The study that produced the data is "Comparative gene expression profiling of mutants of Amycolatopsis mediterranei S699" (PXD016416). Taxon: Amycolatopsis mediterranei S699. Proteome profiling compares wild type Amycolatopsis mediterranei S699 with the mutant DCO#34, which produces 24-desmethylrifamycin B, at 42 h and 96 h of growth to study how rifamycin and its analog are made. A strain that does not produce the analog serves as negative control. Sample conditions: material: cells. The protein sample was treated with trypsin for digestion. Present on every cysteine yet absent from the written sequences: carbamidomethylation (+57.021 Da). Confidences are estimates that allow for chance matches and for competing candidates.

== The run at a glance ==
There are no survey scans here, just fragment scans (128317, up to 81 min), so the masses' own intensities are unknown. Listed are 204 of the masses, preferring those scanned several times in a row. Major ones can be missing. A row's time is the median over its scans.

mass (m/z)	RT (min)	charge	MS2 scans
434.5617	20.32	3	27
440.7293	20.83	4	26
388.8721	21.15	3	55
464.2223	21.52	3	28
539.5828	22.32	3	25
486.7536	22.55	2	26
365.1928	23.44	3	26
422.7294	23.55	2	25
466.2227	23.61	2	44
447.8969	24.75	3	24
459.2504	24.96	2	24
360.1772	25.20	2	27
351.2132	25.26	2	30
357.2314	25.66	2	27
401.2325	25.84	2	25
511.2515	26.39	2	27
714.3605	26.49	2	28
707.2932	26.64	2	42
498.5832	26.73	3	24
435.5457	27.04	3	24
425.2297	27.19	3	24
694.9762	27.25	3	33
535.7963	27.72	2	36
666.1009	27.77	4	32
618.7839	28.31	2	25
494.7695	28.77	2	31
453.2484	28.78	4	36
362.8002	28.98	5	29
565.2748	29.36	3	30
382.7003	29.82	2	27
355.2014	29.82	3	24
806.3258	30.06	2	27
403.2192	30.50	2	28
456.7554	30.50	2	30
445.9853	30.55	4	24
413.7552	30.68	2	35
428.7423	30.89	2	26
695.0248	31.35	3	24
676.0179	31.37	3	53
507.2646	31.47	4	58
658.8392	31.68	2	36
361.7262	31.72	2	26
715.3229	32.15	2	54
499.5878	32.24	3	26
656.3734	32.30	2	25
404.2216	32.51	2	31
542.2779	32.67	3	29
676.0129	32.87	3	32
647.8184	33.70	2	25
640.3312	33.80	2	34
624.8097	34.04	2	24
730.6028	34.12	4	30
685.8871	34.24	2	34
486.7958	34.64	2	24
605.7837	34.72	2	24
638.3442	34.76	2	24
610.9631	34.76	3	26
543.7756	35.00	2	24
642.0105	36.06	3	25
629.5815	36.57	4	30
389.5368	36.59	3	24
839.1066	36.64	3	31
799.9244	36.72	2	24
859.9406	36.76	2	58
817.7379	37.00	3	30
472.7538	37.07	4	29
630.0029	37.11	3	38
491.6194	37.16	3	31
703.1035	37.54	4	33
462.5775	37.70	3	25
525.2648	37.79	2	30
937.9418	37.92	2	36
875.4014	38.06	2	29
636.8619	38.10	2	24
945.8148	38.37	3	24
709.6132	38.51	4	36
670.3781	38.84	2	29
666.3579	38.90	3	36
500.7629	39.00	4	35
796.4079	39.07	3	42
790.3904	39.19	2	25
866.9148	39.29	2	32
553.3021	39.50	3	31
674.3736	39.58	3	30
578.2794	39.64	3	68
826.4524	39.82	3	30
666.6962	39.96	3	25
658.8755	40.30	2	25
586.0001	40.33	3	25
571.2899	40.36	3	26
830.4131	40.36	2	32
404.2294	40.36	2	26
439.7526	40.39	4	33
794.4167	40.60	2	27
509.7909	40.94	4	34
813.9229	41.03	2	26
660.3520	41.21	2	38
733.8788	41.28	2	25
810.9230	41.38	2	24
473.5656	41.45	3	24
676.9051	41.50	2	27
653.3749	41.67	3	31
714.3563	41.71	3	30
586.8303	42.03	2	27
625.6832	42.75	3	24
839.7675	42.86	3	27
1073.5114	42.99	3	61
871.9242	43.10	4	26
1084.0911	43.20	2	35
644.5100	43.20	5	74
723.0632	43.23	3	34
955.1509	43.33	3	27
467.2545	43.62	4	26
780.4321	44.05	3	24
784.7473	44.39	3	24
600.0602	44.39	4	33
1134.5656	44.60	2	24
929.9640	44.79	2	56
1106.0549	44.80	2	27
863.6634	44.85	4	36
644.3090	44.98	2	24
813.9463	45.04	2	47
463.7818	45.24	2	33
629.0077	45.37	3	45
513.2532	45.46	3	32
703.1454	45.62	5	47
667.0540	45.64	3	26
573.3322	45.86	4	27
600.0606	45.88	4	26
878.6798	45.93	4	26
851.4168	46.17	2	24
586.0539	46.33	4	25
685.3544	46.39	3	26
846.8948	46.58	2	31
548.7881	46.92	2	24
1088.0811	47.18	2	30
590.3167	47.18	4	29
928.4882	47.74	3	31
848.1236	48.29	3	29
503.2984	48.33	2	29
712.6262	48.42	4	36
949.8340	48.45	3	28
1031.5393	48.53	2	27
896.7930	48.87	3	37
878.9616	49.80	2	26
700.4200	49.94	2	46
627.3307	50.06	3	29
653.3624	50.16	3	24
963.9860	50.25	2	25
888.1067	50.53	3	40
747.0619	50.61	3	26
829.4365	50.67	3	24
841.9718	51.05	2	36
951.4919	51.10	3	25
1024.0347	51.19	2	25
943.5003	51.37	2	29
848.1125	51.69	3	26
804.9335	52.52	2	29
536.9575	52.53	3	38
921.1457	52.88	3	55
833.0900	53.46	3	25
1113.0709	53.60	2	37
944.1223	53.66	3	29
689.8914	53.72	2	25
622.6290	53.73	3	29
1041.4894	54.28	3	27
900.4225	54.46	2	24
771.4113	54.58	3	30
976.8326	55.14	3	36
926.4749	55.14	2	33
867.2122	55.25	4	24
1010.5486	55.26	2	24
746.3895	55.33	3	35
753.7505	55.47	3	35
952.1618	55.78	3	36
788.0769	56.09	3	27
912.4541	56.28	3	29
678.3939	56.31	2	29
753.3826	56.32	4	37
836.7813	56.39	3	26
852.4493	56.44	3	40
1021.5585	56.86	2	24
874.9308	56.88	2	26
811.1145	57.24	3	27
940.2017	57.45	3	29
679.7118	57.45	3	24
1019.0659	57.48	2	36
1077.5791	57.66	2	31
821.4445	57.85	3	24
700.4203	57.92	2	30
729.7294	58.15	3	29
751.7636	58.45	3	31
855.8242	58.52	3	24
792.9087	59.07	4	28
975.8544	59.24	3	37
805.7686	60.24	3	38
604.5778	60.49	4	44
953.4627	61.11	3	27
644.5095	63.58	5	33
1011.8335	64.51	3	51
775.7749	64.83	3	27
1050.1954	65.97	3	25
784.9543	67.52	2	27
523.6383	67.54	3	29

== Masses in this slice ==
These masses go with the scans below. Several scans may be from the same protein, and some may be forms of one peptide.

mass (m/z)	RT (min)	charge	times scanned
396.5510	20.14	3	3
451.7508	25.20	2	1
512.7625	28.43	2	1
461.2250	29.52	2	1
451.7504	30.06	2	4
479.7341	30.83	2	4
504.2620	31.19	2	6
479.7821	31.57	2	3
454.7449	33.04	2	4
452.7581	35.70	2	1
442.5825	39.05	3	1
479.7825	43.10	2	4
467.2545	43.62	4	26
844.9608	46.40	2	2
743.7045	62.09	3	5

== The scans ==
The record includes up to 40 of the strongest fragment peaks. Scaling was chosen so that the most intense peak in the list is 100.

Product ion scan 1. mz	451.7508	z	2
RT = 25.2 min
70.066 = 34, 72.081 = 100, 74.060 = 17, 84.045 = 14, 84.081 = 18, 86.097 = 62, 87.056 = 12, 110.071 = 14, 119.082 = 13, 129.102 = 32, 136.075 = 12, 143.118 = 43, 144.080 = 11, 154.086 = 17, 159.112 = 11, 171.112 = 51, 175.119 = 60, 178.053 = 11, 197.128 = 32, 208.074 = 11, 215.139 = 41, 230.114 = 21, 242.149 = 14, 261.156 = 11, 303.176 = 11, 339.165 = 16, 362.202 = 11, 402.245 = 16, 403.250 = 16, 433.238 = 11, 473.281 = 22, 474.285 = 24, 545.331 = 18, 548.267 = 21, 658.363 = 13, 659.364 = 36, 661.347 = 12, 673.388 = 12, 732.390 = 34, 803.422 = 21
Potential peptides:
#1 VAALDATNK, probability 99%
Source protein: NAD(P)(+) transhydrogenase (Si-specific) (RAM_13715, A0A9R0U825)
Ion assignments:
72.08: imm V
74.06: imm T
84.08: imm K-NH3
86.10: imm L/I
87.06: imm N
129.10: y1-H2O
143.12: a2
171.11: b2
242.15: b3
261.16: y2
362.20: y3
433.24: y4
548.27: y5
661.35: y6
732.39: y7
803.42: y8

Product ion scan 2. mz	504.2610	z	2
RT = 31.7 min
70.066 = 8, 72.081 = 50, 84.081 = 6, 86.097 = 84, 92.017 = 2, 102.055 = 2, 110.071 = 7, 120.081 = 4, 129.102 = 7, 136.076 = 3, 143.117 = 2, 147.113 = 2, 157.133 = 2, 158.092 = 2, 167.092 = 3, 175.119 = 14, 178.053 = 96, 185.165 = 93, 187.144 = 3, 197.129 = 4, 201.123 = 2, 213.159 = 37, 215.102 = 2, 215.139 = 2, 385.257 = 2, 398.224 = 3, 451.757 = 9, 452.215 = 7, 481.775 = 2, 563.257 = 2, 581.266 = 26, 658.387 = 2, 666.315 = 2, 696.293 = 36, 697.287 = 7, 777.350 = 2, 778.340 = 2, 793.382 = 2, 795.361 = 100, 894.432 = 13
Potential peptides:
#1 LVVDENYR, probability 99%
Source protein: NAD(P)(+) transhydrogenase (Si-specific) (RAM_13715, A0A9R0U825)
Ion assignments:
72.08: imm V
86.10: imm L/I
102.06: imm E
136.08: imm Y
158.09: y1-NH3
175.12: y1
185.17: a2
213.16: b2
215.10: int VD
563.26: y4-H2O
581.27: y4
696.29: y5
777.35: y6-H2O
778.34: y6-NH3
795.36: y6
894.43: y7

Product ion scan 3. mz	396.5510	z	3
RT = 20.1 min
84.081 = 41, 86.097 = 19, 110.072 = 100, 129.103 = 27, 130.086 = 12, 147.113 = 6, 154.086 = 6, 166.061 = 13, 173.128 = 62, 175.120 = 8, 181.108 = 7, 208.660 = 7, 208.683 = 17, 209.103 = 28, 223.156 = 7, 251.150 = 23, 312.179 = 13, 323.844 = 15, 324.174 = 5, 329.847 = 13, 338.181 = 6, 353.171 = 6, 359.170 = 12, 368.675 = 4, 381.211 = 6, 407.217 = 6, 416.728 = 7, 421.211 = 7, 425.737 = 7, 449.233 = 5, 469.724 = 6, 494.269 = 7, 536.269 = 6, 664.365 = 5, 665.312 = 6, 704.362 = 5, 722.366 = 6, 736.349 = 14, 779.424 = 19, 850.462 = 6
Potential peptides:
#1 SIHAAGGRPGHK, probability 90%
Source protein: Phenylacetate-coenzyme A ligase (RAM_07930, A0A9R0U6Y4)
Ion assignments:
84.08: imm K-NH3
86.10: imm L/I
110.07: imm H
129.10: y1-H2O
130.09: y1-NH3
147.11: y1
173.13: a2
181.11: int HA-CO
209.10: int HA
329.85: y10³⁺
338.18: b3
425.74: y9²⁺
494.27: y10²⁺
779.42: y8
850.46: y9
Likely interfering peptide: LHTTAESHHR/3 at m/z 396.87, with y1 175.12, b2 251.15, y2 312.18, y3 449.23, y4 536.27, y5 665.31, y6 736.35

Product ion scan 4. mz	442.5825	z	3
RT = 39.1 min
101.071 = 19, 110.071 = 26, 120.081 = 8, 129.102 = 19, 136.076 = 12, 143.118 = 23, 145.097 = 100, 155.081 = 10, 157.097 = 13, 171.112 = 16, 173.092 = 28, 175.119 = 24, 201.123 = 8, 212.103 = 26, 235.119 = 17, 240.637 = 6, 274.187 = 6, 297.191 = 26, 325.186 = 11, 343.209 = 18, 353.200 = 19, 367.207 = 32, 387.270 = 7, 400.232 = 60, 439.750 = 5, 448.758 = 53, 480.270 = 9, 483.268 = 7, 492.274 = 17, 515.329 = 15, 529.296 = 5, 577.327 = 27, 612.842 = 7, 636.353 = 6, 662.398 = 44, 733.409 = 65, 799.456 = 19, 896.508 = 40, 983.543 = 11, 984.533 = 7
Potential peptides:
#1 TAGLSPHFQLVR, probability 99%
Source protein: Phenylacetate-coenzyme A ligase (RAM_07930, A0A9R0U6Y4)
Ion assignments:
101.07: imm Q
110.07: imm H
120.08: imm F
143.12: int GL-CO
145.10: a2
155.08: b2-H2O
171.11: int GL
173.09: b2
175.12: y1
201.12: int LS
212.10: b3-H2O
235.12: int PH
274.19: y2
325.19: b4-H2O
387.27: y3
400.23: y6²⁺
448.76: y7²⁺
483.27: y8-H2O²⁺
492.27: y8²⁺
515.33: y4
577.33: y10²⁺
612.84: y11²⁺
662.40: y5
799.46: y6
896.51: y7
983.54: y8
Likely interfering peptide: GVLPGGIPGVHPAR/3 at m/z 442.93, with b2 157.10, y3 343.21, y4 480.27, y6 636.35, y7 733.41

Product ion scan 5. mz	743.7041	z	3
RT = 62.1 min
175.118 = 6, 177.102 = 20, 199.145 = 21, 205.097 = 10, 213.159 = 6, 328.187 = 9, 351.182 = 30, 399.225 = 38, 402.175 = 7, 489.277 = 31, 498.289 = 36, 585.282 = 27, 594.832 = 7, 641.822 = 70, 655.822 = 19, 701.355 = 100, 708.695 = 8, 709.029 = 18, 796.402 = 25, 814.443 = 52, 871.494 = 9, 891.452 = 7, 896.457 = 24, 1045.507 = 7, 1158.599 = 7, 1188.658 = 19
Potential peptides: not identified

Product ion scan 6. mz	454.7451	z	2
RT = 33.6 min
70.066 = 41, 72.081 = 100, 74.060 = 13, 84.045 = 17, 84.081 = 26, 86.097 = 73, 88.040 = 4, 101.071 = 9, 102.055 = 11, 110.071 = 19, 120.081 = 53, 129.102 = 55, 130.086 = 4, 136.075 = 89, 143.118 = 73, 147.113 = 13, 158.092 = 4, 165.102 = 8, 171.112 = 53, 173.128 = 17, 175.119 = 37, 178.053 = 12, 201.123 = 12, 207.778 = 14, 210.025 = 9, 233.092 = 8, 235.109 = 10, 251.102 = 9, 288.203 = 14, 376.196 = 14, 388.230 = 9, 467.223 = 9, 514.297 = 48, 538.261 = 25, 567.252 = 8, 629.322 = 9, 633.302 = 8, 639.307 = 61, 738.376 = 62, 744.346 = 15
Potential peptides:
#1 AVVTAYER, probability 99%
Source protein: Tyrosine recombinase XerC (xerC, A0A9R0NTR6)
Ion assignments:
72.08: imm V
74.06: imm T
84.05: imm E-H2O
102.06: imm E
136.08: imm Y
143.12: a2
158.09: y1-NH3
171.11: b2
173.13: int VT-CO
175.12: y1
201.12: int VT
235.11: int AY
467.22: y3
538.26: y4
639.31: y5
738.38: y6

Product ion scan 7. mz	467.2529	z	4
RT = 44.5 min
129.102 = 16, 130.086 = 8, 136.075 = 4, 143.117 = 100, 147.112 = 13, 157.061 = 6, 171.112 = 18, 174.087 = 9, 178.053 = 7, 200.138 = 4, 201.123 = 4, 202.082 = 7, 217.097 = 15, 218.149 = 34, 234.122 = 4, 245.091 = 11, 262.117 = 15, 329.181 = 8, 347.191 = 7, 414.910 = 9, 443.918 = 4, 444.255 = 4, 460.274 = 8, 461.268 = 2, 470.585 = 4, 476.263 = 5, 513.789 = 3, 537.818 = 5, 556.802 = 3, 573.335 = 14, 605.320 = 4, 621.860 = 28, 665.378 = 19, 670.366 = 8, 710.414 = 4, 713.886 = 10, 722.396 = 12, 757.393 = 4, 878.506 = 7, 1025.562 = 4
Potential peptides: no peptide assigned

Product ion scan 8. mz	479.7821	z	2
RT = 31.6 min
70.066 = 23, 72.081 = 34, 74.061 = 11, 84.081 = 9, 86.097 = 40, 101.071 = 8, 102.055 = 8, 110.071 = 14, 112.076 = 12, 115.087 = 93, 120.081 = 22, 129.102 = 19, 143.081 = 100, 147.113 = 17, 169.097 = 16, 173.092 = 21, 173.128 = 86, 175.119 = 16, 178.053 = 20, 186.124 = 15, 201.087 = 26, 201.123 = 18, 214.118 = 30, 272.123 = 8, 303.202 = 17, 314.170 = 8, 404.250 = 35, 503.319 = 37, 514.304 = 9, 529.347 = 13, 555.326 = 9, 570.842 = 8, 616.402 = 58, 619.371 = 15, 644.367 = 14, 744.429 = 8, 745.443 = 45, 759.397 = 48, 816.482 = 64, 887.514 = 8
Potential peptides:
#1 AAAELVTGVK, probability 99%
Source protein: Phenylacetate-coenzyme A ligase (RAM_07930, A0A9R0U6Y4)
Ion assignments:
72.08: imm V
74.06: imm T
84.08: imm K-NH3
86.10: imm L/I
102.06: imm E
115.09: a2
129.10: y1-H2O
143.08: b2
147.11: y1
173.09: int AE-CO
173.13: int VT-CO
186.12: a3
201.09: int AE
201.12: int VT
214.12: b3
272.12: int AAE
303.20: y3
314.17: int AEL
404.25: y4
503.32: y5
616.40: y6
745.44: y7
816.48: y8
887.51: y9

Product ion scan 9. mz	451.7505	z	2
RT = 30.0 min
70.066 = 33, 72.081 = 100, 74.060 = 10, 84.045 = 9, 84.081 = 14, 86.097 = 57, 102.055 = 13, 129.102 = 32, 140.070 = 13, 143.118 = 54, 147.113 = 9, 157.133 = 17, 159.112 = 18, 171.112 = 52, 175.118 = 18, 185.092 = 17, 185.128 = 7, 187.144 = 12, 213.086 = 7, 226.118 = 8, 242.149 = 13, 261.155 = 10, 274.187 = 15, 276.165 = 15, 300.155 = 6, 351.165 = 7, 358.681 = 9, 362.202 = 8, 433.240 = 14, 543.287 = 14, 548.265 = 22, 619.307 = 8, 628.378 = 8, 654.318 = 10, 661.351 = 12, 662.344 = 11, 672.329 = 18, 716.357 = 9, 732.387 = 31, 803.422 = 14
The same precursor as scan 1, but 5 min later. The peaks in common include that scan's b3, y2, y3, y4, y5, y6, y7 and y8.
Potential peptides:
#1 VAALDATNK, probability 99%
Source protein: NAD(P)(+) transhydrogenase (Si-specific) (RAM_13715, A0A9R0U825)
Ion assignments:
72.08: imm V
74.06: imm T
84.08: imm K-NH3
86.10: imm L/I
129.10: y1-H2O
143.12: a2
147.11: y1
157.13: int AL-CO
171.11: b2
185.13: int AL
242.15: b3
261.16: y2
300.16: int ALD
362.20: y3
433.24: y4
548.27: y5
661.35: y6
732.39: y7
803.42: y8

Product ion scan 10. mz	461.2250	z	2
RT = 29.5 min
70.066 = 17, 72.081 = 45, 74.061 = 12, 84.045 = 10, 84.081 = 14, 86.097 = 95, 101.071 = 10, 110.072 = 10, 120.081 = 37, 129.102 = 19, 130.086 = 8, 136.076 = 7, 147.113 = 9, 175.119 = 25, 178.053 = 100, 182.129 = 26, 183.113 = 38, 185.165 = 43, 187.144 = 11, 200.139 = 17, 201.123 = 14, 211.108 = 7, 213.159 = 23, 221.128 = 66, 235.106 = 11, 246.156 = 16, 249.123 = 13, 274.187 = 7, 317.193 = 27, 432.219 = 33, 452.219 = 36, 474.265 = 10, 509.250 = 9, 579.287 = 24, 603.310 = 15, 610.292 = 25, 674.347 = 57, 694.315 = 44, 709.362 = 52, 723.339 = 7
Potential peptides:
#1 QVDFDAAR, probability 99%
Source protein: NAD(P)(+) transhydrogenase (Si-specific) (RAM_13715, A0A9R0U825)
Ion assignments:
72.08: imm V
84.05: imm Q-NH3
101.07: a1
120.08: imm F
175.12: y1
200.14: a2
211.11: b2-NH3
246.16: y2
317.19: y3
432.22: y4
452.22: prec-H2O²⁺
579.29: y5
694.32: y6

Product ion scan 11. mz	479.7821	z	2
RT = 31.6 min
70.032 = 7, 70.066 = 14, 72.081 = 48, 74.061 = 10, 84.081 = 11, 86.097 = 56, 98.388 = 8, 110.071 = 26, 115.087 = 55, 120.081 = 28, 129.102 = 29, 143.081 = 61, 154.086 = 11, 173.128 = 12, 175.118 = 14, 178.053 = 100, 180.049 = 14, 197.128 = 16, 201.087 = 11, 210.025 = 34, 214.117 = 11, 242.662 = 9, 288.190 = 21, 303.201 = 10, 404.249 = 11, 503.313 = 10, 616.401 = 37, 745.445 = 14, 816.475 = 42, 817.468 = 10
The same precursor as scan 8 and at about the same time. Recurring here: that scan's b2, b3, y3, y4, y5, y6, y7 and y8.
Potential peptides:
#1 AAAELVTGVK, probability 99%
Source protein: Phenylacetate-coenzyme A ligase (RAM_07930, A0A9R0U6Y4)
Ion assignments:
72.08: imm V
74.06: imm T
84.08: imm K-NH3
86.10: imm L/I
115.09: a2
129.10: y1-H2O
143.08: b2
201.09: int AE
214.12: b3
303.20: y3
404.25: y4
503.31: y5
616.40: y6
745.45: y7
816.48: y8

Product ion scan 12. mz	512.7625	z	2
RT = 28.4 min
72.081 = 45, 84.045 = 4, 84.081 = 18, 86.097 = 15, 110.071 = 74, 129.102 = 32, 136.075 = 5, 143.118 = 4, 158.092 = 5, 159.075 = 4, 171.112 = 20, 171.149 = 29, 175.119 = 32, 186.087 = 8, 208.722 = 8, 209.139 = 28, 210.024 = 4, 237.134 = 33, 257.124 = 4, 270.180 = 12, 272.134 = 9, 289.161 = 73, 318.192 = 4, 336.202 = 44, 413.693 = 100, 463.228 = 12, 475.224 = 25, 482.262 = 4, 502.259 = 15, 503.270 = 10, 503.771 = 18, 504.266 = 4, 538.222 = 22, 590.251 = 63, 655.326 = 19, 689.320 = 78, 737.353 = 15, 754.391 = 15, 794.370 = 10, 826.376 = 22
Potential peptides:
#1 VVHVDADNR, probability 99%
Source protein: Aspartate 1-decarboxylase (panD, A0A9R0UAC7)
Ion assignments:
72.08: imm V
110.07: imm H
158.09: y1-NH3
171.15: a2
175.12: y1
209.14: int VH-CO
237.13: int VH
272.13: y2-NH3
289.16: y2
318.19: b3-H2O
336.20: b3
413.69: y7²⁺
463.23: y8²⁺
475.22: y4
590.25: y5
689.32: y6
826.38: y7

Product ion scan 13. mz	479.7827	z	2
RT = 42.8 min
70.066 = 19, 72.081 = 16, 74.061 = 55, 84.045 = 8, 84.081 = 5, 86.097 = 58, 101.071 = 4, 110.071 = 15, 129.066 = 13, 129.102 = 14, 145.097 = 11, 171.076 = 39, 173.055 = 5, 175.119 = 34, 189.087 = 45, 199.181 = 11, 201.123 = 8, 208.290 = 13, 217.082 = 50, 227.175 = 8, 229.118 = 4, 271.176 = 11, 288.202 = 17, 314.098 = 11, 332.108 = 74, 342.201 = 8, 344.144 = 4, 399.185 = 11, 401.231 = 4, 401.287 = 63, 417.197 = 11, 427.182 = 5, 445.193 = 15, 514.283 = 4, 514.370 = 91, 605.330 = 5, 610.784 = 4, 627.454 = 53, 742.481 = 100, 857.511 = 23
Potential peptides:
#1 TDDLIILR, probability 99%
Source protein: Phenylacetate-coenzyme A ligase (RAM_07930, A0A9R0U6Y4)
Ion assignments:
74.06: a1
86.10: imm L/I
175.12: y1
189.09: a2
199.18: int LI-CO
201.12: int DL-CO
217.08: b2
227.18: int LI
229.12: int DL
271.18: y2-NH3
288.20: y2
314.10: b3-H2O
332.11: b3
342.20: int DLI
344.14: int DDL
401.29: y3
417.20: a4
427.18: b4-H2O
445.19: b4
514.37: y4
627.45: y5
742.48: y6
857.51: y7

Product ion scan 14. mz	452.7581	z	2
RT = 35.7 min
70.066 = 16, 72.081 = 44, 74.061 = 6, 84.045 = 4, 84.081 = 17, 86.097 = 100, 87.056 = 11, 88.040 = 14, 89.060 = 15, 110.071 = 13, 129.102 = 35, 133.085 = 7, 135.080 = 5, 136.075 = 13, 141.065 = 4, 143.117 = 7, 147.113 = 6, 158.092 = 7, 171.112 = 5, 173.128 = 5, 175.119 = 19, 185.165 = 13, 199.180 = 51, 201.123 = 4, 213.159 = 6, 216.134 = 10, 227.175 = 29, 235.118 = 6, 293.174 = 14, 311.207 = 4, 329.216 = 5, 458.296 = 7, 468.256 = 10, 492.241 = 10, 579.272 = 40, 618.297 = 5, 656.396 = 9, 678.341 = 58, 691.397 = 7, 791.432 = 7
Potential peptides:
#1 LLVSTTDR, probability 99%
Source protein: NAD(P)(+) transhydrogenase (Si-specific) (RAM_13715, A0A9R0U825)
Ion assignments:
72.08: imm V
74.06: imm T
86.10: imm L/I
88.04: imm D
158.09: y1-NH3
175.12: y1
185.17: int LV-CO
199.18: a2
213.16: int LV
227.18: b2
492.24: y4
579.27: y5
678.34: y6

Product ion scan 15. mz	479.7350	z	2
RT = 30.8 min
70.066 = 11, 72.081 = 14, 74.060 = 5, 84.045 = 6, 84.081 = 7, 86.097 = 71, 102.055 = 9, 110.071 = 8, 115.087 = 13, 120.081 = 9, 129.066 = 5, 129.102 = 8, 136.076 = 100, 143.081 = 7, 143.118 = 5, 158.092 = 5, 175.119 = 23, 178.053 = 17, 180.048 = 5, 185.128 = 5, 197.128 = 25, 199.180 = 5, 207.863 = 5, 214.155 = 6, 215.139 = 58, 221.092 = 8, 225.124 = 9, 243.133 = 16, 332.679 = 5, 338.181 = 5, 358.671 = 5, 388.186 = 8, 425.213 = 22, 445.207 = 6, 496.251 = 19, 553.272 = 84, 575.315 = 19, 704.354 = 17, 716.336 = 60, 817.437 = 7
Potential peptides:
#1 ELYGASYR, probability 99%
Source protein: NAD(P)(+) transhydrogenase (Si-specific) (RAM_13715, A0A9R0U825)
Ion assignments:
84.05: imm E-H2O
86.10: imm L/I
102.06: a1
129.07: int GA
136.08: imm Y
158.09: y1-NH3
175.12: y1
215.14: a2
221.09: int YG
225.12: b2-H2O
243.13: b2
338.18: y2
358.67: y6²⁺
388.19: b3-H2O
425.21: y3
445.21: b4-H2O
496.25: y4
553.27: y5
716.34: y6

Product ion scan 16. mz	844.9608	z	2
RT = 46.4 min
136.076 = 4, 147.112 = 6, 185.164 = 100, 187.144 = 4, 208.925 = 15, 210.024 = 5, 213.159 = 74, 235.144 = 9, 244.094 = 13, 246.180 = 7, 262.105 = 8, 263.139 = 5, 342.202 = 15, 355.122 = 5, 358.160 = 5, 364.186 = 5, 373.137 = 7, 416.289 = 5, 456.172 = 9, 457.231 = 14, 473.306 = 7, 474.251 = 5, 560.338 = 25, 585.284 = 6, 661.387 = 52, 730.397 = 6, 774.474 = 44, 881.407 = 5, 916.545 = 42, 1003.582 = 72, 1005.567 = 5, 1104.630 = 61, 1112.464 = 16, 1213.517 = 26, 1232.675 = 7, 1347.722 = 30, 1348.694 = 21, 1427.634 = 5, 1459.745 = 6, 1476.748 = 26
Potential peptides:
#1 LVEDLLEIARFDAGK, probability 25%
Source protein: histidine kinase (RAM_35470, A0A9R0P396), if the peptide is right
Ion assignments:
147.11: y1
185.16: a2
213.16: b2
244.09: int DAG
342.20: b3
358.16: int EDL
457.23: b4
1347.72: y12
1459.75: y13-NH3

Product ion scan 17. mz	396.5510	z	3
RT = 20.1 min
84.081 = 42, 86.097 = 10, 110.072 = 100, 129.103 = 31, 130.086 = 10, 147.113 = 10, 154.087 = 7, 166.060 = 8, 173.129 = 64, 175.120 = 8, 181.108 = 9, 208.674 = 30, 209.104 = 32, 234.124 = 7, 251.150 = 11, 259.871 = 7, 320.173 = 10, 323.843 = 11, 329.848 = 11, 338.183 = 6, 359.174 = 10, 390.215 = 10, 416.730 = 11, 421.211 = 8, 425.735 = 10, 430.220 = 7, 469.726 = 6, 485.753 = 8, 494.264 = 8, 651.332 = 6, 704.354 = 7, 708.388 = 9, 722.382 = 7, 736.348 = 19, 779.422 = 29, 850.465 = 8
Same precursor as scan 3 and at about the same time. Recurring here: that scan's b3, y1, y8, y9, y9²⁺, y10²⁺ and y10³⁺.
Potential peptides:
#1 SIHAAGGRPGHK, probability 90%
Source protein: Phenylacetate-coenzyme A ligase (RAM_07930, A0A9R0U6Y4)
Ion assignments:
84.08: imm K-NH3
86.10: imm L/I
110.07: imm H
129.10: y1-H2O
130.09: y1-NH3
147.11: y1
173.13: a2
181.11: int HA-CO
209.10: int HA
251.15: int IH
320.17: b3-H2O
329.85: y10³⁺
338.18: b3
390.22: y8²⁺
425.74: y9²⁺
485.75: y10-NH3²⁺
494.26: y10²⁺
708.39: y7
779.42: y8
850.47: y9

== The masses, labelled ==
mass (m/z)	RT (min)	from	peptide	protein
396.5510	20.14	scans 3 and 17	SIHAAGGRPGHK	Phenylacetate-coenzyme A ligase (A0A9R0U6Y4)
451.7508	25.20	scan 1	VAALDATNK	NAD(P)(+) transhydrogenase (Si-specific) (A0A9R0U825)
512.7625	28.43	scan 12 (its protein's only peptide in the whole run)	VVHVDADNR	panD (rests on one peptide)
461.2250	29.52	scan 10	QVDFDAAR	NAD(P)(+) transhydrogenase (Si-specific) (A0A9R0U825)
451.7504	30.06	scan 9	VAALDATNK	NAD(P)(+) transhydrogenase (Si-specific) (A0A9R0U825)
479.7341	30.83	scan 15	ELYGASYR	NAD(P)(+) transhydrogenase (Si-specific) (A0A9R0U825)
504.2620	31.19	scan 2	LVVDENYR	NAD(P)(+) transhydrogenase (Si-specific) (A0A9R0U825)
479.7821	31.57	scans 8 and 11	AAAELVTGVK	Phenylacetate-coenzyme A ligase (A0A9R0U6Y4)
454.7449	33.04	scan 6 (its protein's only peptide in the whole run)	AVVTAYER	xerC (rests on one peptide)
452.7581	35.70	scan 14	LLVSTTDR	NAD(P)(+) transhydrogenase (Si-specific) (A0A9R0U825)
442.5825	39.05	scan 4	TAGLSPHFQLVR	Phenylacetate-coenzyme A ligase (A0A9R0U6Y4)
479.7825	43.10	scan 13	TDDLIILR	Phenylacetate-coenzyme A ligase (A0A9R0U6Y4)
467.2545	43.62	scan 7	unlabelled	-
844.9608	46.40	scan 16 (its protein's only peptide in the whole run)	LVEDLLEIARFDAGK (only a guess)	histidine kinase (A0A9R0P396), if the peptide is right (rests on one peptide)
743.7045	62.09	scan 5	unlabelled	-

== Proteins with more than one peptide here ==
- Scans 1, 2, 9, 10, 14 and 15: 5 peptides of NAD(P)(+) transhydrogenase (Si-specific) (RAM_13715, A0A9R0U825). These scans cover residues 75-82, 162-169, 300-307, 404-411 and 459-467 of its 475 residues.
- Scans 3, 4, 8, 11, 13 and 17: 4 peptides of Phenylacetate-coenzyme A ligase (RAM_07930, A0A9R0U6Y4). These scans cover residues 113-124, 321-328, 344-355 and 382-391 of its 425 residues.